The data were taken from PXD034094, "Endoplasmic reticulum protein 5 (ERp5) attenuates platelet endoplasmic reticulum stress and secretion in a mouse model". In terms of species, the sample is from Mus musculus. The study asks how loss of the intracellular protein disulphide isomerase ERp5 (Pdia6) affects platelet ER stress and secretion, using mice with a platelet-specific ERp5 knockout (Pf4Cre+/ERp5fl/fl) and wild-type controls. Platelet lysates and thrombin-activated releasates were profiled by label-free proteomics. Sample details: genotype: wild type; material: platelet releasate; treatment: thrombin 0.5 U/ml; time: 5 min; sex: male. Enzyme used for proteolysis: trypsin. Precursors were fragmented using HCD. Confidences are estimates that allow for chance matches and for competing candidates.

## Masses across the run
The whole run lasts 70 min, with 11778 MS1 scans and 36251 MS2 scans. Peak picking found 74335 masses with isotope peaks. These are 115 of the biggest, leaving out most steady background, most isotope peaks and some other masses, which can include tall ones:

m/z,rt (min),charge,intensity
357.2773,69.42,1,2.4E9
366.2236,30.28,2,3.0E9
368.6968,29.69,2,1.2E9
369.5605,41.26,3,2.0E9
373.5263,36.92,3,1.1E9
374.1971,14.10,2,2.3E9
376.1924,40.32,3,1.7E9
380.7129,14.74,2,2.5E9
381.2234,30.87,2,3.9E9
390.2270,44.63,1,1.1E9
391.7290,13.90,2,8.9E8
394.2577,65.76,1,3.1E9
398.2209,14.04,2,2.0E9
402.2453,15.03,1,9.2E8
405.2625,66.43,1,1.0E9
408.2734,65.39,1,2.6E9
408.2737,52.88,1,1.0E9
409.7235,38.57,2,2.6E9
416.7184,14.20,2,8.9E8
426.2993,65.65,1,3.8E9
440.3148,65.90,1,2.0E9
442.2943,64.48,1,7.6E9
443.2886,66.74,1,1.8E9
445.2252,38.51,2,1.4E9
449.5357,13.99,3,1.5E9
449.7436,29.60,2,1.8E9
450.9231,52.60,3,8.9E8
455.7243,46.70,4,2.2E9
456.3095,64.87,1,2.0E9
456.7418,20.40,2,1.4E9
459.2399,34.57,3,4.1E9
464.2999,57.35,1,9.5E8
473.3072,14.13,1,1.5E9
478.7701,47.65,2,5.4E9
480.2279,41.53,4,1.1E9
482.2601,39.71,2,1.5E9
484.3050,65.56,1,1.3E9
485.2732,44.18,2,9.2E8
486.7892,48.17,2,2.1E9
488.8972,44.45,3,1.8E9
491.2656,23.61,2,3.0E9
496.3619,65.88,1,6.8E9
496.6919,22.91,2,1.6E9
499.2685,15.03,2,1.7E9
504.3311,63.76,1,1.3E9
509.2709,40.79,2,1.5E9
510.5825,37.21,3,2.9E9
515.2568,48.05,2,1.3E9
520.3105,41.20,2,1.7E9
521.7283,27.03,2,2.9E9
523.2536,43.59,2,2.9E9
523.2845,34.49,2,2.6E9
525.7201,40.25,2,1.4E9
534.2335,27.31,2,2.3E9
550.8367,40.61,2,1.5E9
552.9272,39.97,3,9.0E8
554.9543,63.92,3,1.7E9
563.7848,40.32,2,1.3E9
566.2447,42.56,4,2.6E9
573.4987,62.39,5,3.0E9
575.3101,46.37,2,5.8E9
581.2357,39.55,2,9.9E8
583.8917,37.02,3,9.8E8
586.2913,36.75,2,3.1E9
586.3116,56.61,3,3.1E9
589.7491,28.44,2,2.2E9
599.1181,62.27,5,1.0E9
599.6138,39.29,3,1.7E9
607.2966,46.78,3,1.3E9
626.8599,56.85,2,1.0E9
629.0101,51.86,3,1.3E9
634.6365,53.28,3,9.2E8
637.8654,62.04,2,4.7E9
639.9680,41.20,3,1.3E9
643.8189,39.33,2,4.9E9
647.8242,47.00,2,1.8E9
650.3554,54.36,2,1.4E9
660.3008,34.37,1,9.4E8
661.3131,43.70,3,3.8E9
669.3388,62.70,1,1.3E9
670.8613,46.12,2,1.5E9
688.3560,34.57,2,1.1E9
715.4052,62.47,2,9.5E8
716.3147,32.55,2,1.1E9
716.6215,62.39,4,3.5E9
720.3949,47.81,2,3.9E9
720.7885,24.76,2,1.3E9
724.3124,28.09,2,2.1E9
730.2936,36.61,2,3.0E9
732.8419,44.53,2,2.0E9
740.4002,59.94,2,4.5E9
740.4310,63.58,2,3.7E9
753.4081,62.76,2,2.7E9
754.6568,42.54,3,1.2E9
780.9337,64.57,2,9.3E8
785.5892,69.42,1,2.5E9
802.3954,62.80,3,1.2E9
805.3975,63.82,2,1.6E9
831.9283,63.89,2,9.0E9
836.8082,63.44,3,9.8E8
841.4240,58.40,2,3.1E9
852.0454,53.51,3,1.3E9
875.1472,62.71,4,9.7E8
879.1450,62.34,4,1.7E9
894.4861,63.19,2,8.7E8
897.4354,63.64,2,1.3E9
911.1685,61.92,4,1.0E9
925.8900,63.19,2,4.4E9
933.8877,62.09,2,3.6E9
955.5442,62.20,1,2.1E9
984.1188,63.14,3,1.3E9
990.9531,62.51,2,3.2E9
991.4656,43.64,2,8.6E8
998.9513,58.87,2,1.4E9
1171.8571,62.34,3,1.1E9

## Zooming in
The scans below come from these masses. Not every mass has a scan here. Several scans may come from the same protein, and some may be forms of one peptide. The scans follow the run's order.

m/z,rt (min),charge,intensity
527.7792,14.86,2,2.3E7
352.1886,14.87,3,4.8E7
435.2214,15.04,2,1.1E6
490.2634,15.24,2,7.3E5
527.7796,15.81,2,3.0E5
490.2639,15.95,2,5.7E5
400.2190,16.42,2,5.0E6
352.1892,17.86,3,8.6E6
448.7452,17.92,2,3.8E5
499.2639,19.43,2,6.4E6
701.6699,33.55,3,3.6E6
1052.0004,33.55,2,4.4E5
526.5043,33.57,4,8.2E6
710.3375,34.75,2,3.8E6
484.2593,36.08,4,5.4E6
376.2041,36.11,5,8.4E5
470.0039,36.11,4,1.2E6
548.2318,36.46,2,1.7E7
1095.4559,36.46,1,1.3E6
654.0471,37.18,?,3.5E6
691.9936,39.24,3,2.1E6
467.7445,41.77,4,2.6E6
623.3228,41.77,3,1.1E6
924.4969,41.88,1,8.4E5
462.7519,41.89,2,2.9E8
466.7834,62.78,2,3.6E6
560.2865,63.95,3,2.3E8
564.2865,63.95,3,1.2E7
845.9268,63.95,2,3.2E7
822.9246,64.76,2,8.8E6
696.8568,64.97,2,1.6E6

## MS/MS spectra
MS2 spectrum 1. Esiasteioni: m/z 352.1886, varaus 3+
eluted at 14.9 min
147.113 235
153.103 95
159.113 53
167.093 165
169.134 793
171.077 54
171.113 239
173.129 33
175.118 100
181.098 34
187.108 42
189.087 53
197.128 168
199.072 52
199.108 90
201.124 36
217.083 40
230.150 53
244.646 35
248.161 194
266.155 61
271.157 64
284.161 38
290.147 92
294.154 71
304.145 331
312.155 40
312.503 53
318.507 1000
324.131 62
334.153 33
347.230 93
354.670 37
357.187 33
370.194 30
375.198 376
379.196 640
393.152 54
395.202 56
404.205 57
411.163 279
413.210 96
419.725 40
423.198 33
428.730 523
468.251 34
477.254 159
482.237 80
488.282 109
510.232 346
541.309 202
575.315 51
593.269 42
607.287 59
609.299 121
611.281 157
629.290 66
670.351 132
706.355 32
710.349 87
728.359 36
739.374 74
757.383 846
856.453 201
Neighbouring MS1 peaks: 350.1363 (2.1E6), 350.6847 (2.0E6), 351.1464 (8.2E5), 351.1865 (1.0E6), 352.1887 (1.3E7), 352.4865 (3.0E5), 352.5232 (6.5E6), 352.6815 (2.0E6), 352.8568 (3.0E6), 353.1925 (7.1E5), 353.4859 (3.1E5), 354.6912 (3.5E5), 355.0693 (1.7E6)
Putative peptide: TPVSEH[Carbamidomethyl]VTK
Confidence: 90%
Fragment annotation: [(318.507, "y(8)+++"), (757.383, "y(6)+"), (169.134, "PV-CO internal"), (379.196, "y(6)++"), (428.730, "y(7)++"), (510.232, "VSEH[Carbamidomethyl] internal"), (411.163, "SEH[Carbamidomethyl] internal"), (171.113, "a(2)+"), (147.113, "y(1)+"), (541.309, "y(4)+"), (856.453, "y(7)+"), (248.161, "y(2)+"), (197.128, "PV internal"), (477.254, "y(8)++"), (670.351, "y(5)+"), (347.230, "y(3)+"), (199.108, "b(2)+"), (739.374, "y(6)-H2O+"), (294.154, "H[Carbamidomethyl]V internal"), (271.157, "y(4)++"), (324.131, "EH[Carbamidomethyl] internal"), (607.287, "PVSEH[Carbamidomethyl] internal"), (404.205, "b(7)++"), (395.202, "b(7)-H2O++"), (393.152, "SEH[Carbamidomethyl]-H2O internal"), (159.113, "VS-CO internal"), (189.087, "SE-CO internal"), (230.150, "y(2)-H2O+"), (199.072, "SE-H2O internal"), (187.108, "VS internal"), (217.083, "SE internal"), (419.725, "y(7)-H2O++"), (284.161, "PVS internal"), (354.670, "b(6)++"), (201.124, "VT internal"), (468.251, "y(8)-H2O++"), (181.098, "b(2)-H2O+"), (173.129, "VT-CO internal"), (423.198, "EH[Carbamidomethyl]V internal"), (706.355, "PVSEH[Carbamidomethyl]V internal"), (370.194, "y(6)-H2O++")]

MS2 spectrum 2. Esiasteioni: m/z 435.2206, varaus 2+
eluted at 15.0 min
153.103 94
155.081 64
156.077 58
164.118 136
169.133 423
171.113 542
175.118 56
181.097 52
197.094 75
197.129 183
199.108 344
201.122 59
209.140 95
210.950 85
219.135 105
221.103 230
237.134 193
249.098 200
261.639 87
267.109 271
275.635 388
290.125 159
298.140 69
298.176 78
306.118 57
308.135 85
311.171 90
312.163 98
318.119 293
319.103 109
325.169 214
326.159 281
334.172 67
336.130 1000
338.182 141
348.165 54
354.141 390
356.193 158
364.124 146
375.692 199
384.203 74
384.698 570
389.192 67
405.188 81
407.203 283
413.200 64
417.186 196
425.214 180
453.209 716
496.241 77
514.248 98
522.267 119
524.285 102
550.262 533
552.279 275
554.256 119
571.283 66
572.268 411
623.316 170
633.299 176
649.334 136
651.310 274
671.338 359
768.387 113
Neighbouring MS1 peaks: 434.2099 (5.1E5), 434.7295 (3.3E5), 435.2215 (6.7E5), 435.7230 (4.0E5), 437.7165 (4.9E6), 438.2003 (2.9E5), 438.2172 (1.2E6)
Relative to scan 1, this peptide measures about 185.12 Da lighter. The peaks in common include scan 1's b(2)+. Moved by the same mass, divided by the ion's charge: that scan's y(4)+ to 356.193 (y(3)+ here), y(6)+ to 572.268 (y(5)+ here), y(7)+ to 671.338 (y(6)+ here), y(8)++ to 384.698 (y(7)++ here).
Putative peptide: TPVSEHVT
Confidence: 99%
Fragment annotation: [(336.130, "SEH-H2O internal"), (453.209, "VSEH internal"), (384.698, "y(7)++"), (171.113, "a(2)+"), (550.262, "PVSEH internal"), (572.268, "y(5)+"), (354.141, "SEH internal"), (671.338, "y(6)+"), (199.108, "b(2)+"), (326.159, "b(6)++"), (651.310, "b(6)+"), (375.692, "b(7)++"), (633.299, "b(6)-H2O+"), (623.316, "a(6)+"), (356.193, "y(3)+"), (338.182, "y(3)-H2O+"), (649.334, "PVSEHV internal"), (554.256, "y(5)-H2O+"), (768.387, "y(7)+"), (219.135, "y(2)+"), (514.248, "b(5)+"), (298.176, "b(3)+"), (496.241, "b(5)-H2O+"), (413.200, "PVSE internal"), (201.122, "y(2)-H2O+"), (181.097, "b(2)-H2O+")]

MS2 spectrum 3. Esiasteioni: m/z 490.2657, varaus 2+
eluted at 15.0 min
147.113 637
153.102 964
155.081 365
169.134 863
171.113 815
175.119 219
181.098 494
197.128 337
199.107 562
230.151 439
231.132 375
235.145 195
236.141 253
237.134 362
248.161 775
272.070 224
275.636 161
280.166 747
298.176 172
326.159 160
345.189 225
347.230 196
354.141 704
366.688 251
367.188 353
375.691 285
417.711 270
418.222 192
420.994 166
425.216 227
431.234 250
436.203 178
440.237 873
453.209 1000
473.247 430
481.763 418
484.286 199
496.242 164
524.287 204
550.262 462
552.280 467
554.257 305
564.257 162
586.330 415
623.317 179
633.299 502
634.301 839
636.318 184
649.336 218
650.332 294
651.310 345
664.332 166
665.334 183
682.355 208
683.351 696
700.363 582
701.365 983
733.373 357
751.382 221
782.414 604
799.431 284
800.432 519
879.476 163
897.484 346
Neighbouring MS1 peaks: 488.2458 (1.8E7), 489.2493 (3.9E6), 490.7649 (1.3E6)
Compared with scan 1, the neutral mass is about 75.03 Da lighter. The peaks in common include scan 1's y(1)+, y(2)+ and y(3)+. Moved by the same mass, divided by the ion's charge: scan 1's b(7)++ to 366.688.
Putative peptide: T[Dehydrated]PVSEHVTK
Confidence: 85%
Fragment annotation: [(453.209, "VSEH internal"), (153.102, "a(2)+"), (440.237, "y(8)-NH3++"), (248.161, "y(2)+"), (280.166, "b(3)+"), (354.141, "SEH internal"), (147.113, "y(1)+"), (700.363, "y(6)+"), (633.299, "b(6)+"), (181.098, "b(2)+"), (550.262, "PVSEH internal"), (230.151, "y(2)-H2O+"), (231.132, "y(2)-NH3+"), (799.431, "y(7)+"), (366.688, "b(7)++"), (682.355, "y(6)-H2O+"), (484.286, "y(4)+"), (347.230, "y(3)+"), (496.242, "b(5)+")]

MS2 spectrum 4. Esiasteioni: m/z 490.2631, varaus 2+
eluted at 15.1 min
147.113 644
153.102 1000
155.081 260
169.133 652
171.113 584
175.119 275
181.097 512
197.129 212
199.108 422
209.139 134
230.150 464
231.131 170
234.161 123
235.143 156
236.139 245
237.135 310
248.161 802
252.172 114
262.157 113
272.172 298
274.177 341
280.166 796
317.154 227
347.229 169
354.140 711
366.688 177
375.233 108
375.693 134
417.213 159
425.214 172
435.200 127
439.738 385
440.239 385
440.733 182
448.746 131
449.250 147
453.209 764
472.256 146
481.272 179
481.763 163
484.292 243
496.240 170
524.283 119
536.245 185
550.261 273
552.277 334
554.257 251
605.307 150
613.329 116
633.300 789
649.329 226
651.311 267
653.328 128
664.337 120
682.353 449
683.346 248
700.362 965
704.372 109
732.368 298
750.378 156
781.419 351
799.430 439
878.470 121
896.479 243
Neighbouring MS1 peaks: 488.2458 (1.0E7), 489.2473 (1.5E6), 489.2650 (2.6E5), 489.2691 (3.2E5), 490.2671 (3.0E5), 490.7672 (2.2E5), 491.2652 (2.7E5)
Putative peptide: no confident match

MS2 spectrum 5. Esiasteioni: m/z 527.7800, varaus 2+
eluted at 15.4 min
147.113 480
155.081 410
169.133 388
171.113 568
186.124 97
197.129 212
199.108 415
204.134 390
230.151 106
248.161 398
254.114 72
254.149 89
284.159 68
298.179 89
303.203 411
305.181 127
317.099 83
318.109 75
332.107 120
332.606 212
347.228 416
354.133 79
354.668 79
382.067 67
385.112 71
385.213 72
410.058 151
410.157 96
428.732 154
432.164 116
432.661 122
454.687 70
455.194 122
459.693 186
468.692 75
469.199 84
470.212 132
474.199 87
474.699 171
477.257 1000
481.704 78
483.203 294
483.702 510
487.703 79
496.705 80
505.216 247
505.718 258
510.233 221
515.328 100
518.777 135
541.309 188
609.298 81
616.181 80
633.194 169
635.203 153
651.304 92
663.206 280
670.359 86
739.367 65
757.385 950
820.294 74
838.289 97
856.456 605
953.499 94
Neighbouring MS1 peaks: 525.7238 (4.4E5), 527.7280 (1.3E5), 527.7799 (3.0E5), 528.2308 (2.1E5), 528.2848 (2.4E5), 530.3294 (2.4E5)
Same neutral mass as scan 1, in a different charge state. Recurring here: that scan's y(2)+, y(3)+, y(4)+, y(5)+, y(6)+, y(7)+, y(7)++ and y(8)++.
Putative peptide: TPVSEH[Carbamidomethyl]VTK
Confidence: 75%
Fragment annotation: [(477.257, "y(8)++"), (757.385, "y(6)+"), (856.456, "y(7)+"), (171.113, "a(2)+"), (147.113, "y(1)+"), (347.228, "y(3)+"), (199.108, "b(2)+"), (248.161, "y(2)+"), (169.133, "PV-CO internal"), (510.233, "VSEH[Carbamidomethyl] internal"), (197.129, "PV internal"), (541.309, "y(4)+"), (428.732, "y(7)++"), (518.777, "p-H2O++"), (230.151, "y(2)-H2O+"), (953.499, "y(8)+"), (298.179, "b(3)+"), (670.359, "y(5)+"), (354.668, "b(6)++"), (385.213, "b(4)+"), (284.159, "PVS internal"), (739.367, "y(6)-H2O+")]

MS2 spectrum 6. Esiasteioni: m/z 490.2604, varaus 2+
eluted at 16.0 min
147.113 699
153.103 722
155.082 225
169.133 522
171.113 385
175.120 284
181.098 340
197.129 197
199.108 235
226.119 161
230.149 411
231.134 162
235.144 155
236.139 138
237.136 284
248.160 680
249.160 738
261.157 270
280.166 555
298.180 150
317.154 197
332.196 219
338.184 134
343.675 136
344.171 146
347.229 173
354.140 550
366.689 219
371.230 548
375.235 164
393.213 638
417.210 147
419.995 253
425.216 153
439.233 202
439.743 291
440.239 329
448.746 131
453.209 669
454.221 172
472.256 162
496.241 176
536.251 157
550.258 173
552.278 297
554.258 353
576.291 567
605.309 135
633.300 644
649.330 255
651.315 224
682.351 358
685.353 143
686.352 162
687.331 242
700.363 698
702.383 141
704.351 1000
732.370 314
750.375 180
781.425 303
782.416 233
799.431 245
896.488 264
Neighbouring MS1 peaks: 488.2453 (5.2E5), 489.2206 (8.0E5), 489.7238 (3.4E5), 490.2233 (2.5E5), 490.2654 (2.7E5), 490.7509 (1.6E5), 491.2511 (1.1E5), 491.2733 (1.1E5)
Same precursor as scan 3. The peaks in common include that scan's b(5)+, b(6)+, b(7)++, y(1)+, y(2)+, y(3)+, y(6)+ and y(7)+.
Putative peptide: T[Dehydrated]PVSEHVTK
Confidence: 90%
Fragment annotation: [(153.103, "a(2)+"), (147.113, "y(1)+"), (700.363, "y(6)+"), (248.160, "y(2)+"), (453.209, "VSEH internal"), (633.300, "b(6)+"), (280.166, "b(3)+"), (354.140, "SEH internal"), (169.133, "PV-CO internal"), (230.149, "y(2)-H2O+"), (682.351, "y(6)-H2O+"), (181.098, "b(2)+"), (732.370, "b(7)+"), (781.425, "y(7)-H2O+"), (439.743, "y(8)-H2O++"), (237.136, "HV internal"), (896.488, "y(8)+"), (649.330, "PVSEHV internal"), (799.431, "y(7)+"), (366.689, "b(7)++"), (317.154, "b(6)++"), (197.129, "PV internal"), (496.241, "b(5)+"), (347.229, "y(3)+"), (231.134, "y(2)-NH3+"), (417.210, "b(8)++"), (605.309, "a(6)+"), (338.184, "HVT internal"), (448.746, "y(8)++")]

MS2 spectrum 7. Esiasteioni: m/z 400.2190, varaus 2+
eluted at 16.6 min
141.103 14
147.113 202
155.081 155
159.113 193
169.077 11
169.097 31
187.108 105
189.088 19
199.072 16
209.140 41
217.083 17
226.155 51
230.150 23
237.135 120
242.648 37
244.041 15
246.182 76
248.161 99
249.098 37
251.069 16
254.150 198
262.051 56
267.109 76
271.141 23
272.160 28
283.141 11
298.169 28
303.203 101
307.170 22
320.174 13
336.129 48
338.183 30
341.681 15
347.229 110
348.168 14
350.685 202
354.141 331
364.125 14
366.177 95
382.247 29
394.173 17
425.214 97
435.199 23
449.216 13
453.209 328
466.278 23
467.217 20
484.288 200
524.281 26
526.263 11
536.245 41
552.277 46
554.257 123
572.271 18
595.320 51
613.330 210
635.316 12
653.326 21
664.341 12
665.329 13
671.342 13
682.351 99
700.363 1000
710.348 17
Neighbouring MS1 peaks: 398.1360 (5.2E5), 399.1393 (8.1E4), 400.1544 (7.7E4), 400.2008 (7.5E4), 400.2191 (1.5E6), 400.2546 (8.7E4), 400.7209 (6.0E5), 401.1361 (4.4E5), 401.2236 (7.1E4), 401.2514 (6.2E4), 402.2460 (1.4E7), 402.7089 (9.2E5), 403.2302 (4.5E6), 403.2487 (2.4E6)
Relative to scan 1, this peptide measures about 255.12 Da lighter. Shared peaks include that scan's y(1)+, y(2)+ and y(3)+.
Putative peptide: VSEHVTK
Confidence: 99%
Fragment annotation: [(700.363, "y(6)+"), (354.141, "SEH internal"), (453.209, "b(4)+"), (613.330, "y(5)+"), (350.685, "y(6)++"), (147.113, "y(1)+"), (484.288, "y(4)+"), (159.113, "a(2)+"), (237.135, "HV internal"), (347.229, "y(3)+"), (187.108, "b(2)+"), (682.351, "y(6)-H2O+"), (248.161, "y(2)+"), (425.214, "a(4)+"), (366.177, "EHV internal"), (267.109, "EH internal"), (595.320, "y(5)-H2O+"), (336.129, "SEH-H2O internal"), (552.277, "b(5)+"), (209.140, "HV-CO internal"), (242.648, "y(4)++"), (249.098, "EH-H2O internal"), (169.097, "b(2)-H2O+"), (338.183, "HVT internal"), (524.281, "a(5)+"), (435.199, "b(4)-H2O+"), (466.278, "y(4)-H2O+"), (230.150, "y(2)-H2O+"), (307.170, "y(5)++"), (653.326, "b(6)+"), (189.088, "SE-CO internal"), (217.083, "SE internal"), (199.072, "SE-H2O internal"), (341.681, "y(6)-H2O++"), (348.168, "EHV-H2O internal"), (320.174, "HVT-H2O internal"), (635.316, "b(6)-H2O+")]

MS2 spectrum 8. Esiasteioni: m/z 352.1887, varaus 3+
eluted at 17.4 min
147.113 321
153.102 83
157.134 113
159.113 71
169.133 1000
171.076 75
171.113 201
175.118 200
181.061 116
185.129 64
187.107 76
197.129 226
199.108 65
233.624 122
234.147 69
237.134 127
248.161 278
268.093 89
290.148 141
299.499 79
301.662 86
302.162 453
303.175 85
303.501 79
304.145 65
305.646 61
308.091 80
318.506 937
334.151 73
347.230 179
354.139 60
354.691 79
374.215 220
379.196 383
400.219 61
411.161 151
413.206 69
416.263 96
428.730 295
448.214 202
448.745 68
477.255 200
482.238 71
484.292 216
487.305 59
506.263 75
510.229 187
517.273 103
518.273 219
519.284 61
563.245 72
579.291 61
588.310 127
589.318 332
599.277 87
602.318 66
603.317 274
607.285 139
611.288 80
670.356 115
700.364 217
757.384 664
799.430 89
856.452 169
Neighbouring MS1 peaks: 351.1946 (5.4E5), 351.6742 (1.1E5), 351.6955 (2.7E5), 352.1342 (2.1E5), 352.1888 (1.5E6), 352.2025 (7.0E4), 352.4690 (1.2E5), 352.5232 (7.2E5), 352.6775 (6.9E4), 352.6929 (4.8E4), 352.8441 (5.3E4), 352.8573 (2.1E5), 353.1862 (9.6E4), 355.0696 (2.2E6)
The same precursor as scan 1, but 3 min later. A modification may sit on another residue here, which would move the fragments between the two sites. The peaks in common include scan 1's y(3)+, y(5)+, y(6)+, y(6)++, y(7)+, y(7)++, y(8)++ and y(8)+++.
Putative peptide: TPVSE[Carbamidomethyl]HVTK
Confidence: 70%
Other possibilities: TPVSEH[Carbamidomethyl]VTK (confidence 20%)
The site of the modification is ambiguous.
Fragment annotation for the leading candidate: [(318.506, "y(8)+++"), (757.384, "y(6)+"), (379.196, "y(6)++"), (147.113, "y(1)+"), (428.730, "y(7)++"), (248.161, "y(2)+"), (484.292, "y(4)+"), (171.113, "a(2)+"), (477.255, "y(8)++"), (510.229, "VSE[Carbamidomethyl]H internal"), (347.230, "y(3)+"), (856.452, "y(7)+"), (411.161, "SE[Carbamidomethyl]H internal"), (607.285, "PVSE[Carbamidomethyl]H internal"), (670.356, "y(5)+"), (199.108, "b(2)+")]

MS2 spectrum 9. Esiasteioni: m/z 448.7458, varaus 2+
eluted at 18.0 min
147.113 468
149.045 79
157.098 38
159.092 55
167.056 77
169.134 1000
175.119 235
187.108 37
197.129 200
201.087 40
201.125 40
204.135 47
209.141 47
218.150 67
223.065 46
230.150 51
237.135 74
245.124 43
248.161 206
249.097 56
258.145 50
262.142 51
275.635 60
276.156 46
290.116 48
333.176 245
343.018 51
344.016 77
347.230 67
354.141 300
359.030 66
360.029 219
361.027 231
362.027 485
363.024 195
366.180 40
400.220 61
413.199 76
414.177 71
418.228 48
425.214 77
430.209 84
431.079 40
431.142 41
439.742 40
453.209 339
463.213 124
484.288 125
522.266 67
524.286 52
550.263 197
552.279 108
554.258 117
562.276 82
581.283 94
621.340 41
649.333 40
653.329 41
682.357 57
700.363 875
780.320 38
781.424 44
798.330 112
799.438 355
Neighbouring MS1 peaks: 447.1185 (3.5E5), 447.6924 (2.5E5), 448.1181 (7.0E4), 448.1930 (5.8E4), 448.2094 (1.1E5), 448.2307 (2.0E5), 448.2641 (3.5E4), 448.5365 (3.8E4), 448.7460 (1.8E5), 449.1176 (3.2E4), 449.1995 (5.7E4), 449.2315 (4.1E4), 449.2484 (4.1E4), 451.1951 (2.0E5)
Against scan 7, the neutral mass is about 97.05 Da heavier. Shared peaks include that scan's y(1)+, y(2)+, y(3)+, y(4)+ and y(6)+. Moved by the same mass: scan 7's b(4)+ to 550.263 (b(5)+ here), b(5)+ to 649.333 (b(6)+ here).
Putative peptide: PVSEHVTK
Confidence: 99%
Fragment annotation: [(169.134, "a(2)+"), (700.363, "y(6)+"), (147.113, "y(1)+"), (799.438, "y(7)+"), (453.209, "VSEH internal"), (354.141, "SEH internal"), (248.161, "y(2)+"), (197.129, "b(2)+"), (550.263, "b(5)+"), (484.288, "y(4)+"), (413.199, "b(4)+"), (237.135, "HV internal"), (347.230, "y(3)+"), (522.266, "a(5)+"), (400.220, "y(7)++"), (275.635, "b(5)++"), (682.357, "y(6)-H2O+"), (230.150, "y(2)-H2O+"), (209.141, "HV-CO internal"), (781.424, "y(7)-H2O+"), (621.340, "a(6)+"), (439.742, "p-H2O++"), (201.125, "VT internal"), (649.333, "b(6)+"), (366.180, "EHV internal"), (187.108, "VS internal")]

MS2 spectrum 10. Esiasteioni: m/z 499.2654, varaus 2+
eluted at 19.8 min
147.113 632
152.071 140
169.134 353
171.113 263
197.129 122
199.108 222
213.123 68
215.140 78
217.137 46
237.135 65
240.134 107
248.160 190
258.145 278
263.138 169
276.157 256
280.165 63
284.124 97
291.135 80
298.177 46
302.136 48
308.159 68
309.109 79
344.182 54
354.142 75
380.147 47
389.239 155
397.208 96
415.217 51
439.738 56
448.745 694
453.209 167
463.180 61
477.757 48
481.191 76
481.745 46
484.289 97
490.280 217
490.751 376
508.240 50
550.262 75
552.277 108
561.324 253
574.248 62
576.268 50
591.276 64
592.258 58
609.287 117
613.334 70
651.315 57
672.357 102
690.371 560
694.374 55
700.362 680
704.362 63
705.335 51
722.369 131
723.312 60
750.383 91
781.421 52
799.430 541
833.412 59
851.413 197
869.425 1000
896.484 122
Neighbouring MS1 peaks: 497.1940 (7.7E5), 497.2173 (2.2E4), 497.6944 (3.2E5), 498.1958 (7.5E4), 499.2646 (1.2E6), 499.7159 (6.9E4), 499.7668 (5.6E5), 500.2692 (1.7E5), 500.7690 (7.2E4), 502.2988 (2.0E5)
Against scan 1, this peptide measures about 57.03 Da lighter. Shared peaks include that scan's b(2)+, y(1)+ and y(2)+. Shifted by that mass, divided by the ion's charge: scan 1's y(4)+ to 484.289, y(5)+ to 613.334, y(6)+ to 700.362, y(7)+ to 799.430, y(8)++ to 448.745.
Putative peptide: TPVSEHVTK
Confidence: 90%
Fragment annotation: [(448.745, "y(8)++"), (700.362, "y(6)+"), (147.113, "y(1)+"), (799.430, "y(7)+"), (490.751, "p-NH3++"), (169.134, "PV-CO internal"), (171.113, "a(2)+"), (199.108, "b(2)+"), (248.160, "y(2)+"), (453.209, "VSEH internal"), (197.129, "PV internal"), (896.484, "y(8)+"), (484.289, "y(4)+"), (750.383, "b(7)+"), (550.262, "PVSEH internal"), (354.142, "SEH internal"), (613.334, "y(5)+"), (237.135, "HV internal"), (280.165, "b(3)-H2O+"), (833.412, "b(8)-H2O+"), (651.315, "b(6)+"), (439.738, "y(8)-H2O++"), (781.421, "y(7)-H2O+"), (298.177, "b(3)+")]

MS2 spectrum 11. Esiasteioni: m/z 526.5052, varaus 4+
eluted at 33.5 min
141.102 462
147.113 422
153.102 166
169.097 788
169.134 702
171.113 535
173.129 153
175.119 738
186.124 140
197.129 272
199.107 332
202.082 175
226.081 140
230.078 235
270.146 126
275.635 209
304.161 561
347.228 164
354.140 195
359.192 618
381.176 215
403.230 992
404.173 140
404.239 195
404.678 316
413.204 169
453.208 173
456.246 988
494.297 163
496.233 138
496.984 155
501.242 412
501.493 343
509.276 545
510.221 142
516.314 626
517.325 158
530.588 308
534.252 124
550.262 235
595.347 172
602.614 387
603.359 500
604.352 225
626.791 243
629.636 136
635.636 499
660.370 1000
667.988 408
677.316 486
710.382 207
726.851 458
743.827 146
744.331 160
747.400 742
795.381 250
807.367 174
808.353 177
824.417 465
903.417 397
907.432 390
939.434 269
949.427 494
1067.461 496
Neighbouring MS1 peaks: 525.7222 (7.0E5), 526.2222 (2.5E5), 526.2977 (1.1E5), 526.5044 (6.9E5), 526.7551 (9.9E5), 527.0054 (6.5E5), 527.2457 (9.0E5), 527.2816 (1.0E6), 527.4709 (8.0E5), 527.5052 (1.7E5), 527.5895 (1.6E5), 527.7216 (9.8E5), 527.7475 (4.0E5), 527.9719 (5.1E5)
Against scan 1, this peptide measures about 1048.45 Da heavier. Shared peaks include that scan's b(2)+. Shifted by that mass, divided by the ion's charge: scan 1's y(4)++ to 795.381 (y(13)++ here), y(6)++ to 903.417 (y(15)++ here), y(8)+++ to 667.988 (y(17)+++ here).
Putative peptide: TPVSEHVTK[Carbamidomethyl]C[Carbamidomethyl]C[Carbamidomethyl]SGSLVER
Confidence: 90%
Fragment annotation: [(660.370, "y(6)+"), (403.230, "y(3)+"), (747.400, "y(7)+"), (175.119, "y(1)+"), (169.134, "PV-CO internal"), (516.314, "y(4)+"), (304.161, "y(2)+"), (171.113, "a(2)+"), (635.636, "y(16)+++"), (1067.461, "y(9)+"), (677.316, "y(11)++"), (726.851, "y(12)++"), (501.242, "y(17)++++"), (667.988, "y(17)+++"), (903.417, "y(15)++"), (907.432, "y(8)+"), (602.614, "y(15)+++"), (501.493, "y(17)++++ isotope"), (199.107, "b(2)+"), (530.588, "y(13)+++"), (197.129, "PV internal"), (795.381, "y(13)++"), (626.791, "y(10)++"), (550.262, "PVSEH internal"), (354.140, "SEH internal"), (453.208, "VSEH internal"), (413.204, "PVSE internal")]

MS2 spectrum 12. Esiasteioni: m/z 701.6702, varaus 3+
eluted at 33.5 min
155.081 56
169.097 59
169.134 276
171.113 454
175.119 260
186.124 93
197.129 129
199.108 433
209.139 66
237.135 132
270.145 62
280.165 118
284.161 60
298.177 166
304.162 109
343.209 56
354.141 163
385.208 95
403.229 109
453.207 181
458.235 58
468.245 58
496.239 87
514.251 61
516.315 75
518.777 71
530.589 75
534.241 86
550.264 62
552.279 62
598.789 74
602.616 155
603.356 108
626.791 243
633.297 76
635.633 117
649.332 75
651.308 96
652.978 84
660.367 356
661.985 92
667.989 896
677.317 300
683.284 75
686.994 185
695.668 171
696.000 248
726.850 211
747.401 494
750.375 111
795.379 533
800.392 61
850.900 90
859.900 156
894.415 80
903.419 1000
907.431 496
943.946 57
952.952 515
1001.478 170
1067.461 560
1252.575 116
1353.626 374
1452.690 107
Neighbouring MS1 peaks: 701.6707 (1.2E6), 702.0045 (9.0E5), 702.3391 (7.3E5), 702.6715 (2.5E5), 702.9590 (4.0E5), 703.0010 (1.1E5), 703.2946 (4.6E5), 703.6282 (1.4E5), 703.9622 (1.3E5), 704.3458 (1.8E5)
Same neutral mass as scan 11, at another charge and at about the same time. Shared peaks include scan 11's y(10)++, y(11)++, y(12)++, y(13)++, y(15)++, y(15)+++, y(16)+++ and y(17)+++.
Putative peptide: TPVSEHVTK[Carbamidomethyl]C[Carbamidomethyl]C[Carbamidomethyl]SGSLVER
Confidence: 90%
Fragment annotation: [(903.419, "y(15)++"), (667.989, "y(17)+++"), (1067.461, "y(9)+"), (795.379, "y(13)++"), (952.952, "y(16)++"), (907.431, "y(8)+"), (747.401, "y(7)+"), (171.113, "a(2)+"), (199.108, "b(2)+"), (1353.626, "y(11)+"), (660.367, "y(6)+"), (677.317, "y(11)++"), (169.134, "PV-CO internal"), (175.119, "y(1)+"), (696.000, "p-NH3+++"), (626.791, "y(10)++"), (726.850, "y(12)++"), (453.207, "VSEH internal"), (695.668, "p-H2O+++"), (1001.478, "y(17)++"), (298.177, "b(3)+"), (354.141, "SEH internal"), (859.900, "y(14)++"), (602.616, "y(15)+++"), (237.135, "HV internal"), (197.129, "PV internal"), (280.165, "b(3)-H2O+"), (635.633, "y(16)+++"), (1252.575, "y(10)+"), (750.375, "b(7)+"), (304.162, "y(2)+"), (403.229, "y(3)+"), (1452.690, "y(12)+"), (651.308, "b(6)+"), (385.208, "b(4)+"), (496.239, "b(5)-H2O+"), (894.415, "y(15)-H2O++"), (633.297, "b(6)-H2O+"), (516.315, "y(4)+"), (649.332, "PVSEHV internal"), (598.789, "b(10)++"), (518.777, "b(9)++"), (209.139, "HV-CO internal"), (550.264, "PVSEH internal"), (514.251, "b(5)+"), (284.161, "PVS internal"), (943.946, "y(16)-H2O++")]

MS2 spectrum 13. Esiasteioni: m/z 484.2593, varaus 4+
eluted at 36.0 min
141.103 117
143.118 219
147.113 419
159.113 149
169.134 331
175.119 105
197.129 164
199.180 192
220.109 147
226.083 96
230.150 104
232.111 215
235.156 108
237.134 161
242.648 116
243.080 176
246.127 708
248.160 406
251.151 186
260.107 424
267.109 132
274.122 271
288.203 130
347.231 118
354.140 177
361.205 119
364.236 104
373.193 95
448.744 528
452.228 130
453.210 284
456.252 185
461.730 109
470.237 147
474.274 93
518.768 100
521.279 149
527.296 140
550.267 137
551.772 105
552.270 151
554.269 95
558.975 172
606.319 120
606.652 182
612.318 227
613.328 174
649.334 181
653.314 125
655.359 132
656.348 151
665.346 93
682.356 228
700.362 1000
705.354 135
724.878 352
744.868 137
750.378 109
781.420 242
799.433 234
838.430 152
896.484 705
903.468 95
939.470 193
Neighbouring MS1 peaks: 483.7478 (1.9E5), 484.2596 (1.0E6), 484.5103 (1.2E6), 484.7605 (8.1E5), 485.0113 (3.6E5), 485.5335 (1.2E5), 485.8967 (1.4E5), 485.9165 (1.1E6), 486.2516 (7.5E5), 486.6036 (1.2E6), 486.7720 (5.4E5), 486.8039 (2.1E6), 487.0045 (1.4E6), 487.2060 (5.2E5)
Putative peptide: VC[Carbamidomethyl]LLHEK[Carbamidomethyl]TPVSEHVTK
Confidence: 40%
Other possibilities: VC[Carbamidomethyl]LLHE[Carbamidomethyl]KTPVSEHVTK (confidence 20%); VC[Carbamidomethyl]LLH[Carbamidomethyl]EKTPVSEHVTK (confidence 15%)
The site of the modification is ambiguous.
Fragment annotation for the leading candidate: [(700.362, "y(6)+"), (246.127, "C[Carbamidomethyl]L-CO internal"), (896.484, "y(8)+"), (448.744, "y(8)++"), (260.107, "b(2)+"), (147.113, "y(1)+"), (248.160, "y(2)+"), (724.878, "y(12)++"), (169.134, "PV-CO internal"), (453.210, "VSEH internal"), (274.122, "C[Carbamidomethyl]L internal"), (781.420, "y(13)++"), (799.433, "y(7)+"), (682.356, "y(6)-H2O+"), (612.318, "y(15)+++"), (232.111, "a(2)+"), (251.151, "LH internal"), (649.334, "PVSEHV internal"), (354.140, "SEH internal"), (613.328, "y(5)+"), (558.975, "y(14)+++"), (197.129, "PV internal"), (237.134, "HV internal"), (656.348, "y(11)++"), (521.279, "y(13)+++"), (267.109, "HE internal"), (452.228, "HEK[Carbamidomethyl] internal"), (347.231, "y(3)+"), (242.648, "y(4)++"), (230.150, "y(2)-H2O+"), (364.236, "LLH internal"), (373.193, "b(3)+")]

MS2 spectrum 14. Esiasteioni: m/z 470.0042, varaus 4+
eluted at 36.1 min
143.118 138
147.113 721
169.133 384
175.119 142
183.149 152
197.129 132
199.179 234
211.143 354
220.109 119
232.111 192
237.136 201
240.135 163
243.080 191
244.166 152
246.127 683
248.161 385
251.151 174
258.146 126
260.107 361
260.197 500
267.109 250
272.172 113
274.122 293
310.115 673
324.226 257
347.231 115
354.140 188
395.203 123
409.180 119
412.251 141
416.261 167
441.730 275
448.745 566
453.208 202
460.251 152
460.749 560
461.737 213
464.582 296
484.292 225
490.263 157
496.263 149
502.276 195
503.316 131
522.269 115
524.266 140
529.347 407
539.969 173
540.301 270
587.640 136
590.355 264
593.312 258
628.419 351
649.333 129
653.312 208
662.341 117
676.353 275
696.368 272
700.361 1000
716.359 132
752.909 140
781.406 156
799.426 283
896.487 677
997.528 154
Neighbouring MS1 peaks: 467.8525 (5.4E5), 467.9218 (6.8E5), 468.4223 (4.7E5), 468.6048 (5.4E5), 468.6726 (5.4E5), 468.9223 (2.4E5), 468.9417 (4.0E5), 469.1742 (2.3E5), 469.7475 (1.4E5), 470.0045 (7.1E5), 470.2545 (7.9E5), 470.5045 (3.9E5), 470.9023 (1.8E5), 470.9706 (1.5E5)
Compared with scan 1, this peptide measures about 822.44 Da heavier. Recurring here: scan 1's y(1)+, y(2)+ and y(3)+.
Putative peptide: VC[Carbamidomethyl]LLHEKTPVSEHVTK
Confidence: 99%
Fragment annotation: [(700.361, "y(6)+"), (147.113, "y(1)+"), (896.487, "y(8)+"), (448.745, "y(8)++"), (248.161, "y(2)+"), (260.107, "b(2)+"), (464.582, "y(12)+++"), (799.426, "y(7)+"), (696.368, "y(12)++"), (540.301, "y(14)+++ isotope"), (593.312, "y(15)+++"), (484.292, "y(4)+"), (453.208, "VSEH internal"), (502.276, "y(13)+++"), (232.111, "a(2)+"), (354.140, "SEH internal"), (539.969, "y(14)+++"), (490.263, "y(9)-H2O++"), (997.528, "y(9)+"), (752.909, "y(13)++"), (524.266, "C[Carbamidomethyl]LLH internal"), (649.333, "PVSEHV internal"), (395.203, "HEK internal"), (347.231, "y(3)+")]

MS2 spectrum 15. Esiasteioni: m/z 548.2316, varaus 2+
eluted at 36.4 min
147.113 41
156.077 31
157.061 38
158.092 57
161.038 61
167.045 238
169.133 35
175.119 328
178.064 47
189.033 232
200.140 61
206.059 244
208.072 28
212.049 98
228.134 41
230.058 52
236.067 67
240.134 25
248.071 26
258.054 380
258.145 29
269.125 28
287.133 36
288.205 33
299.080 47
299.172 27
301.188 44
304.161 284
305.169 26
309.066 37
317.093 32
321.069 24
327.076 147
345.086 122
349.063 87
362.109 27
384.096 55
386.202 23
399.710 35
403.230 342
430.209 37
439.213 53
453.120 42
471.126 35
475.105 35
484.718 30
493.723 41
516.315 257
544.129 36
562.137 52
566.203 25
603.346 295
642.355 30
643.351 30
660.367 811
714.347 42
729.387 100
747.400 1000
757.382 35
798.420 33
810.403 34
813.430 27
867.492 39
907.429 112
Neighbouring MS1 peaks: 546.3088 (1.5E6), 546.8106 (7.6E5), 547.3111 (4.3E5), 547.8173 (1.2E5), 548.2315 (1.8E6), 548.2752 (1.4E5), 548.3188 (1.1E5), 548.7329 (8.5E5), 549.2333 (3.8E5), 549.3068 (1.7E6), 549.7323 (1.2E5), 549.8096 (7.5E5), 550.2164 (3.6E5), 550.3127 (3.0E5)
Relative to scan 12, this peptide measures about 1007.54 Da lighter. Recurring here: scan 12's y(1)+, y(2)+, y(3)+, y(4)+, y(6)+, y(7)+ and y(8)+.
Putative peptide: [Formyl]-C[Carbamidomethyl]C[Carbamidomethyl]SGSLVER
Confidence: 90%
Fragment annotation: [(747.400, "y(7)+"), (660.367, "y(6)+"), (403.230, "y(3)+"), (175.119, "y(1)+"), (603.346, "y(5)+"), (304.161, "y(2)+"), (516.315, "y(4)+"), (189.033, "b(1)+"), (907.429, "y(8)+"), (729.387, "y(7)-H2O+"), (349.063, "b(2)+"), (161.038, "a(1)+"), (158.092, "y(1)-NH3+"), (562.137, "b(5)-H2O+"), (230.058, "C[Carbamidomethyl]S-H2O internal"), (287.133, "y(2)-NH3+"), (475.105, "b(4)-H2O+"), (642.355, "y(6)-H2O+"), (258.145, "GSL internal"), (248.071, "C[Carbamidomethyl]S internal"), (240.134, "GSL-H2O internal"), (321.069, "a(2)+"), (386.202, "y(3)-NH3+")]

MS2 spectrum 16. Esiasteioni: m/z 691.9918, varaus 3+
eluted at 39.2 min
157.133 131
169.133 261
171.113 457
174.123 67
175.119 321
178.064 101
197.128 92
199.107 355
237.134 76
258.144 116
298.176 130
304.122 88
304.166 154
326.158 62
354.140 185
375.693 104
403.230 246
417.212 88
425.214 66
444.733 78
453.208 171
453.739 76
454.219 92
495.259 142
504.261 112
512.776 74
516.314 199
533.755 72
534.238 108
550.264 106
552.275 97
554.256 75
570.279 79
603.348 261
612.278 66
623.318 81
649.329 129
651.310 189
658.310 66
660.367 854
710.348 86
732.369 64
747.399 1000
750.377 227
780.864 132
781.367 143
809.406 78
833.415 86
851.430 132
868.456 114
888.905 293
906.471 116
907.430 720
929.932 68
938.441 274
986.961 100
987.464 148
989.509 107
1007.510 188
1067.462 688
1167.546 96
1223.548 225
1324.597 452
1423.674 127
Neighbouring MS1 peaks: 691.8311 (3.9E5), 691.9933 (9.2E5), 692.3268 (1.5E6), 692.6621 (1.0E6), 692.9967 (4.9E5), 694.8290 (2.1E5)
Compared with scan 12, the neutral mass is about 29.04 Da lighter. Shared peaks include that scan's b(7)+, y(1)+, y(3)+, y(4)+, y(6)+, y(7)+, y(8)+ and y(9)+. Shifted by that mass, divided by the ion's charge: scan 12's b(9)++ to 504.261, y(10)+ to 1223.548, y(10)++ to 612.278, y(11)+ to 1324.597, y(12)+ to 1423.674.
Putative peptide: TPVSEHVTK[Formyl]C[Carbamidomethyl]C[Carbamidomethyl]SGSLVER
Confidence: 90%
Fragment annotation: [(747.399, "y(7)+"), (660.367, "y(6)+"), (907.430, "y(8)+"), (1067.462, "y(9)+"), (171.113, "a(2)+"), (1324.597, "y(11)+"), (199.107, "b(2)+"), (175.119, "y(1)+"), (888.905, "y(15)++"), (938.441, "y(16)++"), (169.133, "PV-CO internal"), (603.348, "y(5)+"), (403.230, "y(3)+"), (750.377, "b(7)+"), (1223.548, "y(10)+"), (516.314, "y(4)+"), (651.310, "b(6)+"), (1007.510, "b(9)+"), (354.140, "SEH internal"), (453.208, "VSEH internal"), (987.464, "y(17)++ isotope"), (781.367, "y(13)++ isotope"), (495.259, "b(9)-H2O++"), (851.430, "b(8)+"), (780.864, "y(13)++"), (298.176, "b(3)+"), (649.329, "PVSEHV internal"), (1423.674, "y(12)+"), (258.144, "TK[Formyl] internal"), (504.261, "b(9)++"), (534.238, "y(9)++"), (989.509, "b(9)-H2O+"), (550.264, "PVSEH internal"), (375.693, "b(7)++"), (986.961, "y(17)++"), (1167.546, "b(10)+"), (197.128, "PV internal"), (454.219, "y(8)++"), (417.212, "b(8)-H2O++"), (833.415, "b(8)-H2O+"), (623.318, "a(6)+"), (237.134, "HV internal"), (929.932, "y(16)-NH3++"), (612.278, "y(10)++"), (658.310, "y(17)+++"), (732.369, "b(7)-H2O+"), (326.158, "b(6)++")]

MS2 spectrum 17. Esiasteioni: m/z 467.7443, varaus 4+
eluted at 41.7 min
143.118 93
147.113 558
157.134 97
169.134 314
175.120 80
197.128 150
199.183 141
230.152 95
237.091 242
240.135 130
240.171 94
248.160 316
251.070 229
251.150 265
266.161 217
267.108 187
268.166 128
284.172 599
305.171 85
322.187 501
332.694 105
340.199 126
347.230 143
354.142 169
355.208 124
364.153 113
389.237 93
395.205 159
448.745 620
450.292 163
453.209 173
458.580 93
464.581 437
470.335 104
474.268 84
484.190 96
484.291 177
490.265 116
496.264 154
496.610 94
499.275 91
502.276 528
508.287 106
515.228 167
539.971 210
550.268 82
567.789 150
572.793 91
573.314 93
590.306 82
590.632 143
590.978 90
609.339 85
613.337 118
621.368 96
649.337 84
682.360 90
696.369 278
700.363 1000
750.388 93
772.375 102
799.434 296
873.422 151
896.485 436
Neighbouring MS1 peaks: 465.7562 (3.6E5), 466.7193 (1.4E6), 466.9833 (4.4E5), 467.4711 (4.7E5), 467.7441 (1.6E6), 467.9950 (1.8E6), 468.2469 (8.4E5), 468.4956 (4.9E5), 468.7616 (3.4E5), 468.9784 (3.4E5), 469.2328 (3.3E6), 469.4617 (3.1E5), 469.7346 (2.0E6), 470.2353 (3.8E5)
Relative to scan 14, this peptide measures about 9.04 Da lighter. Recurring here: scan 14's y(6)+, y(7)+, y(8)+, y(8)++, y(12)++, y(12)+++, y(13)+++ and y(14)+++. Moved by the same mass, divided by the ion's charge: that scan's b(2)+ to 251.070, y(15)+++ to 590.306.
Putative peptide: VC[Trioxidation]LLHEKTPVSEHVTK
Confidence: 90%
Fragment annotation: [(700.363, "y(6)+"), (448.745, "y(8)++"), (147.113, "y(1)+"), (502.276, "y(13)+++"), (464.581, "y(12)+++"), (896.485, "y(8)+"), (248.160, "y(2)+"), (169.134, "PV-CO internal"), (799.434, "y(7)+"), (696.369, "y(12)++"), (251.150, "LH internal"), (251.070, "b(2)+"), (539.971, "y(14)+++"), (267.108, "HE internal"), (484.291, "y(4)+"), (453.209, "VSEH internal"), (354.142, "SEH internal"), (515.228, "C[Trioxidation]LLH internal"), (395.205, "HEK internal"), (197.128, "PV internal"), (347.230, "y(3)+"), (613.337, "y(5)+"), (490.265, "y(9)-H2O++"), (364.153, "b(3)+"), (508.287, "LHEK internal"), (230.152, "y(2)-H2O+"), (499.275, "y(9)++"), (682.360, "y(6)-H2O+"), (590.306, "y(15)+++")]

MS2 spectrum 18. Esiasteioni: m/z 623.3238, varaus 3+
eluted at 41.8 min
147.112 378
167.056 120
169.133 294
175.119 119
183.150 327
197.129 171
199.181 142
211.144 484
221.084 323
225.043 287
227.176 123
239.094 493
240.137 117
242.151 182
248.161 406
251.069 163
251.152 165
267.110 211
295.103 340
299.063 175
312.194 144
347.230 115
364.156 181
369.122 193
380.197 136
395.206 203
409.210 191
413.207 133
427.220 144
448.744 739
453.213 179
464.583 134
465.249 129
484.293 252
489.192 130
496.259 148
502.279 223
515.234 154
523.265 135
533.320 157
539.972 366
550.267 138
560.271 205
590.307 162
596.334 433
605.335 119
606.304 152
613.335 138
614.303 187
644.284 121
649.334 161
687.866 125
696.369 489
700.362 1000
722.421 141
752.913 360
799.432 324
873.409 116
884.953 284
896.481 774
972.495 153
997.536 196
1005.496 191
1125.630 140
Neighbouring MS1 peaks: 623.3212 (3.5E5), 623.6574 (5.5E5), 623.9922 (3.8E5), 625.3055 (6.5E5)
Same neutral mass as scan 17, at another charge and at about the same time. The peaks in common include scan 17's y(6)+, y(7)+, y(8)+, y(8)++, y(12)++, y(13)+++, y(14)+++ and y(15)+++.
Putative peptide: VC[Trioxidation]LLHEKTPVSEHVTK
Confidence: 90%
Fragment annotation: [(700.362, "y(6)+"), (896.481, "y(8)+"), (448.744, "y(8)++"), (696.369, "y(12)++"), (248.161, "y(2)+"), (147.112, "y(1)+"), (539.972, "y(14)+++"), (752.913, "y(13)++"), (799.432, "y(7)+"), (169.133, "PV-CO internal"), (884.953, "y(15)++"), (484.293, "y(4)+"), (502.279, "y(13)+++"), (267.110, "HE internal"), (395.206, "HEK internal"), (997.536, "y(9)+"), (614.303, "b(5)+"), (364.156, "b(3)+"), (453.213, "VSEH internal"), (197.129, "PV internal"), (251.152, "LH internal"), (251.069, "b(2)+"), (590.307, "y(15)+++"), (649.334, "PVSEHV internal"), (515.234, "C[Trioxidation]LLH internal"), (972.495, "b(8)+"), (427.220, "b(7)-H2O++"), (199.181, "LL-CO internal"), (1125.630, "y(10)+"), (613.335, "y(5)+"), (550.267, "PVSEH internal"), (380.197, "LHE internal"), (413.207, "PVSE internal"), (687.866, "y(12)-NH3++"), (227.176, "LL internal"), (347.230, "y(3)+")]

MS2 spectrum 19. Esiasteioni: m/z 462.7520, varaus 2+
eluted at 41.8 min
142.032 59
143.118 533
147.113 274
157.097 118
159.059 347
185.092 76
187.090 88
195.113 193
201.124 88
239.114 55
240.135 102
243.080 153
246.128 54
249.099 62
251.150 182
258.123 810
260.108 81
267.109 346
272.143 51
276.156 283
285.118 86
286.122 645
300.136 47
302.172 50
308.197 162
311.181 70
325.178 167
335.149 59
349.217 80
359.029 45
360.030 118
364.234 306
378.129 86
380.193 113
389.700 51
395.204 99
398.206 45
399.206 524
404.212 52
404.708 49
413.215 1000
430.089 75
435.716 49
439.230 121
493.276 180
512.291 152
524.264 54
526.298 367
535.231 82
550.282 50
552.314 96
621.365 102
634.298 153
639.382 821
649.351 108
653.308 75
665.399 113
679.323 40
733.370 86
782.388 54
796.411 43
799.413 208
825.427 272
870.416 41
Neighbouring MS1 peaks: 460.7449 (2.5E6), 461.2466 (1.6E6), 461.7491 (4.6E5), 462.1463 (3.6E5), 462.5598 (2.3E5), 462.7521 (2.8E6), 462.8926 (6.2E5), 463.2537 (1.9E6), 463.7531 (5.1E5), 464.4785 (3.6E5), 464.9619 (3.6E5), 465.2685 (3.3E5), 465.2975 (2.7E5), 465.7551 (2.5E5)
Putative peptide: [Delta:H(2)C(2)]-VC[Carbamidomethyl]LLHEK
Confidence: 90%
Fragment annotation: [(413.215, "y(3)+"), (639.382, "y(5)+"), (286.122, "b(2)+"), (399.206, "b(3)+"), (526.298, "y(4)+"), (267.109, "HE internal"), (364.234, "LLH internal"), (276.156, "y(2)+"), (147.113, "y(1)+"), (799.413, "y(6)+"), (251.150, "LH internal"), (493.276, "LLHE internal"), (325.178, "b(5)++"), (512.291, "b(4)+"), (380.193, "LHE internal"), (649.351, "b(5)+"), (621.365, "y(5)-H2O+"), (395.204, "y(3)-H2O+"), (249.099, "HE-H2O internal"), (239.114, "HE-CO internal"), (782.388, "y(6)-NH3+"), (524.264, "C[Carbamidomethyl]LLH internal"), (389.700, "b(6)++")]

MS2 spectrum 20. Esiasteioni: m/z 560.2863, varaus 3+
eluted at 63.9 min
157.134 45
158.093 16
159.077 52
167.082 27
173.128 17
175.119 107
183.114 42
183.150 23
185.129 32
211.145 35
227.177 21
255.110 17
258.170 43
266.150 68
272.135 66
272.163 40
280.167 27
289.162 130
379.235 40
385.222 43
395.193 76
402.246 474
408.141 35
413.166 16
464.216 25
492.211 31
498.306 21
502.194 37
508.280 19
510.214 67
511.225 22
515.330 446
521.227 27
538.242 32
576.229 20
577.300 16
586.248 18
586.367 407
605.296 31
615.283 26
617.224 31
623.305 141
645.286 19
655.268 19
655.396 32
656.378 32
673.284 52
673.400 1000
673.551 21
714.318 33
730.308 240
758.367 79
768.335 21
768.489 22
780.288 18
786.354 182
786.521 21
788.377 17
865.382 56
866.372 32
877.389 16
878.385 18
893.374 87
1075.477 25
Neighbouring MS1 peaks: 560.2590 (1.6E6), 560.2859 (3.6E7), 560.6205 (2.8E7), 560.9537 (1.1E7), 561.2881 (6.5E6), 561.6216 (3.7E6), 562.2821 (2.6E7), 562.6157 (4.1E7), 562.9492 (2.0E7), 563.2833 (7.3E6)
Putative peptide: LP[Oxidation]C[Carbamidomethyl]VEDYLSAILNR
Confidence: 55%
Fragment annotation: [(673.400, "y(6)+"), (402.246, "y(3)+"), (515.330, "y(4)+"), (586.367, "y(5)+"), (730.308, "b(6)+"), (289.162, "y(2)+"), (175.119, "y(1)+"), (893.374, "b(7)+"), (272.135, "y(2)-NH3+"), (865.382, "a(7)+"), (159.077, "SA internal"), (157.134, "AI-CO internal"), (385.222, "y(3)-NH3+"), (258.170, "y(4)++"), (272.163, "LSA internal"), (502.194, "P[Oxidation]C[Carbamidomethyl]VE internal"), (408.141, "EDY internal"), (656.378, "y(6)-NH3+"), (655.396, "y(6)-H2O+"), (185.129, "AI internal"), (617.224, "P[Oxidation]C[Carbamidomethyl]VED internal"), (521.227, "EDYL internal"), (615.283, "b(5)+"), (1075.477, "b(9)-H2O+"), (227.177, "IL internal"), (498.306, "y(4)-NH3+"), (780.288, "P[Oxidation]C[Carbamidomethyl]VEDY internal"), (158.093, "y(1)-NH3+")]

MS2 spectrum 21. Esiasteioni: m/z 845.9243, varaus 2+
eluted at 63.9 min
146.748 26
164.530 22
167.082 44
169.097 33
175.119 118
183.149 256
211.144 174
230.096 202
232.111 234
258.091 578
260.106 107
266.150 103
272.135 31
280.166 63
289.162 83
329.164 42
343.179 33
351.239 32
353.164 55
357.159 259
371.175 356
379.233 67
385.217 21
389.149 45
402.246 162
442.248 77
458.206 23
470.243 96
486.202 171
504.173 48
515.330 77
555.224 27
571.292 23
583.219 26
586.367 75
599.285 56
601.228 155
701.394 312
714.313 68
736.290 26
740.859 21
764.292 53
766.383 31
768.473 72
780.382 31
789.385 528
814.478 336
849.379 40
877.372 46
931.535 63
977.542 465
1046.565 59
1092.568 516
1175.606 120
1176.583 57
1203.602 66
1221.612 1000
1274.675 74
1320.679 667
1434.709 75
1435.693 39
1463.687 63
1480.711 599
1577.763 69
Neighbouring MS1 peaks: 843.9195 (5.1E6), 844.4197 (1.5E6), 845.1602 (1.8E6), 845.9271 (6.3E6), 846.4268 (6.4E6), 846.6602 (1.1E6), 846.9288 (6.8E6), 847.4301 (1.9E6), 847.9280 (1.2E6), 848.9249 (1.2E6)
Putative peptide: LPC[Carbamidomethyl]VEDYLS[Formyl]AILNR
Confidence: 90%
Fragment annotation: [(1221.612, "y(10)+"), (1320.679, "y(11)+"), (1480.711, "y(12)+"), (258.091, "PC[Carbamidomethyl] internal"), (789.385, "y(13)++"), (1092.568, "y(9)+"), (977.542, "y(8)+"), (371.175, "b(3)+"), (814.478, "y(7)+"), (701.394, "y(6)+"), (357.159, "PC[Carbamidomethyl]V internal"), (183.149, "a(2)+"), (232.111, "C[Carbamidomethyl]V-CO internal"), (230.096, "PC[Carbamidomethyl]-CO internal"), (211.144, "b(2)+"), (486.202, "PC[Carbamidomethyl]VE internal"), (402.246, "y(3)+"), (601.228, "PC[Carbamidomethyl]VED internal"), (175.119, "y(1)+"), (260.106, "C[Carbamidomethyl]V internal"), (470.243, "b(4)+"), (289.162, "y(2)+"), (442.248, "a(4)+"), (515.330, "y(4)+"), (586.367, "y(5)+"), (1577.763, "y(13)+"), (714.313, "b(6)+"), (1203.602, "y(10)-H2O+"), (1463.687, "y(12)-NH3+"), (599.285, "b(5)+"), (353.164, "b(3)-H2O+"), (764.292, "PC[Carbamidomethyl]VEDY internal"), (504.173, "C[Carbamidomethyl]VED internal"), (877.372, "b(7)+"), (389.149, "C[Carbamidomethyl]VE internal"), (849.379, "a(7)+"), (343.179, "a(3)+"), (780.382, "y(13)-H2O++"), (272.135, "y(2)-NH3+"), (571.292, "a(5)+"), (385.217, "y(3)-NH3+"), (740.859, "y(12)++")]

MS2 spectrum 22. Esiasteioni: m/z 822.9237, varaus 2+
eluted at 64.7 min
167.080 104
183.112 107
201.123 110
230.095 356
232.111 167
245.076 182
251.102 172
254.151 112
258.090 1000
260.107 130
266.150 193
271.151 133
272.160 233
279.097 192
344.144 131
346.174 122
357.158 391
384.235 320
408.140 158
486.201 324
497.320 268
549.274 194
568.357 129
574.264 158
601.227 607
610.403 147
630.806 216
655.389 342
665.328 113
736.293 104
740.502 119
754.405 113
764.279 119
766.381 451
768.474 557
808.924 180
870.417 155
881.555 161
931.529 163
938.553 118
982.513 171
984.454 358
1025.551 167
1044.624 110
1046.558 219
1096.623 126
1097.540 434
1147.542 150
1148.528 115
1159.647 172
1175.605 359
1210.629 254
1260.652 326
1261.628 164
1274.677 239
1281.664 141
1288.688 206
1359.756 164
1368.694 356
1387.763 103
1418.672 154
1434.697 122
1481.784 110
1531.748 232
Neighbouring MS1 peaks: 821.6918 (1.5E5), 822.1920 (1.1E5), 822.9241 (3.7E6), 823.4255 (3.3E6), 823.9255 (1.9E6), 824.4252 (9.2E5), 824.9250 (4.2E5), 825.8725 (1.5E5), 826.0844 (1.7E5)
Putative peptide: unassigned

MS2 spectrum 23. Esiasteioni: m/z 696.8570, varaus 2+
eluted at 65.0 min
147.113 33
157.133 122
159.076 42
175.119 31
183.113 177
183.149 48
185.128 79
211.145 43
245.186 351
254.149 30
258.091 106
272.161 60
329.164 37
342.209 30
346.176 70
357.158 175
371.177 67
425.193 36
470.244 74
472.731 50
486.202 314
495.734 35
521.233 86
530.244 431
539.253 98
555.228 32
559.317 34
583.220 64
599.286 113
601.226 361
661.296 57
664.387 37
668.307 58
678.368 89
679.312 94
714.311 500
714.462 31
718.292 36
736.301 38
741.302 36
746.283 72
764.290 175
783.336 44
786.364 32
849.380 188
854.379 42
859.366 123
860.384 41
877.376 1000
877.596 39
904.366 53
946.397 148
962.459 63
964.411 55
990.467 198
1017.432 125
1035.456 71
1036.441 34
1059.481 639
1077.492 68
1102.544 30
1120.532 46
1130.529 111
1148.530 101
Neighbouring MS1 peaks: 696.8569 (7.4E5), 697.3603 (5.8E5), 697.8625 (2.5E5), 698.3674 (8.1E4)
Relative to scan 21, this peptide measures about 298.13 Da lighter. Shared peaks include that scan's b(2)+, b(3)+, b(4)+, b(5)+, b(6)+ and b(7)+.
Putative peptide: LPC[Carbamidomethyl]VEDYLSAIL
Confidence: 99%
Fragment annotation: [(877.376, "b(7)+"), (1059.481, "b(9)-H2O+"), (714.311, "b(6)+"), (601.226, "PC[Carbamidomethyl]VED internal"), (245.186, "y(2)+"), (486.202, "PC[Carbamidomethyl]VE internal"), (990.467, "b(8)+"), (849.380, "a(7)+"), (357.158, "PC[Carbamidomethyl]V internal"), (764.290, "PC[Carbamidomethyl]VEDY internal"), (859.366, "b(7)-H2O+"), (157.133, "AI-CO internal"), (599.286, "b(5)+"), (1130.529, "b(10)-H2O+"), (258.091, "PC[Carbamidomethyl] internal"), (1148.530, "b(10)+"), (185.128, "AI internal"), (470.244, "b(4)+"), (1077.492, "b(9)+"), (371.177, "b(3)+"), (962.459, "a(8)+"), (272.161, "LSA internal"), (183.149, "a(2)+"), (1120.532, "a(10)+"), (211.145, "b(2)+"), (159.076, "SA internal"), (254.149, "LSA-H2O internal")]

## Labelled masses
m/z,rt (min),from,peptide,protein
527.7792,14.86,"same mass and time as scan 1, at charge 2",TPVSEH[Carbamidomethyl]VTK,Alb
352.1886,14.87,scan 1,TPVSEH[Carbamidomethyl]VTK,Alb
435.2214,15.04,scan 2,TPVSEHVT,Alb
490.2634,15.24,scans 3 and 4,T[Dehydrated]PVSEHVTK,Alb
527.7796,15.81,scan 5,TPVSEH[Carbamidomethyl]VTK (uncertain),"Alb, if the peptide is right"
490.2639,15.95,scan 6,T[Dehydrated]PVSEHVTK,Alb
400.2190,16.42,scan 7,VSEHVTK,Alb
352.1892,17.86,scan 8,TPVSE[Carbamidomethyl]HVTK (site uncertain),Alb
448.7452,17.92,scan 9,PVSEHVTK,Alb
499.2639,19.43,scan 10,TPVSEHVTK,Alb
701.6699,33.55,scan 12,TPVSEHVTK[Carbamidomethyl]C[Carbamidomethyl]C[Carbamidomethyl]SGSLVER,Alb
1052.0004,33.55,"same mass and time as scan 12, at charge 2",TPVSEHVTK[Carbamidomethyl]C[Carbamidomethyl]C[Carbamidomethyl]SGSLVER,Alb
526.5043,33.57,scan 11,TPVSEHVTK[Carbamidomethyl]C[Carbamidomethyl]C[Carbamidomethyl]SGSLVER,Alb
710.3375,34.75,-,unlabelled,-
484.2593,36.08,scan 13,VC[Carbamidomethyl]LLHEK[Carbamidomethyl]TPVSEHVTK (only a guess),"Alb, if the peptide is right"
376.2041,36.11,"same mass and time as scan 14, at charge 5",VC[Carbamidomethyl]LLHEKTPVSEHVTK,Alb
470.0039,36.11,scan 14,VC[Carbamidomethyl]LLHEKTPVSEHVTK,Alb
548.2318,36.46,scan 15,[Formyl]-C[Carbamidomethyl]C[Carbamidomethyl]SGSLVER,Alb
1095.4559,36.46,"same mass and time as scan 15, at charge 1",[Formyl]-C[Carbamidomethyl]C[Carbamidomethyl]SGSLVER,Alb
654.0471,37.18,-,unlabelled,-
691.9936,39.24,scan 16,TPVSEHVTK[Formyl]C[Carbamidomethyl]C[Carbamidomethyl]SGSLVER,Alb
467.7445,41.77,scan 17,VC[Trioxidation]LLHEKTPVSEHVTK,Alb
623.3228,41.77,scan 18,VC[Trioxidation]LLHEKTPVSEHVTK,Alb
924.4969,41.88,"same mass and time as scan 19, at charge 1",[Delta:H(2)C(2)]-VC[Carbamidomethyl]LLHEK,Alb
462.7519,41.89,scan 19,[Delta:H(2)C(2)]-VC[Carbamidomethyl]LLHEK,Alb
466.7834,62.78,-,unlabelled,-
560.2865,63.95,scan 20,LP[Oxidation]C[Carbamidomethyl]VEDYLSAILNR (uncertain),"Alb, if the peptide is right"
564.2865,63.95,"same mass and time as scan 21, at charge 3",LPC[Carbamidomethyl]VEDYLS[Formyl]AILNR,Alb
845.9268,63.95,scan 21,LPC[Carbamidomethyl]VEDYLS[Formyl]AILNR,Alb
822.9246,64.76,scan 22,unlabelled,-
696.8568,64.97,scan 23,LPC[Carbamidomethyl]VEDYLSAIL,Alb

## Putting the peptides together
- Scans 1, 2, 3, 6, 7, 8, 9, 10, 11, 12, 14, 15, 16, 17, 18, 19, 21 and 23: 10 peptides of Albumin (Alb, P07724). These scans cover residues 470-508 of its 608 residues. Scans 5, 13 and 20 may belong here too.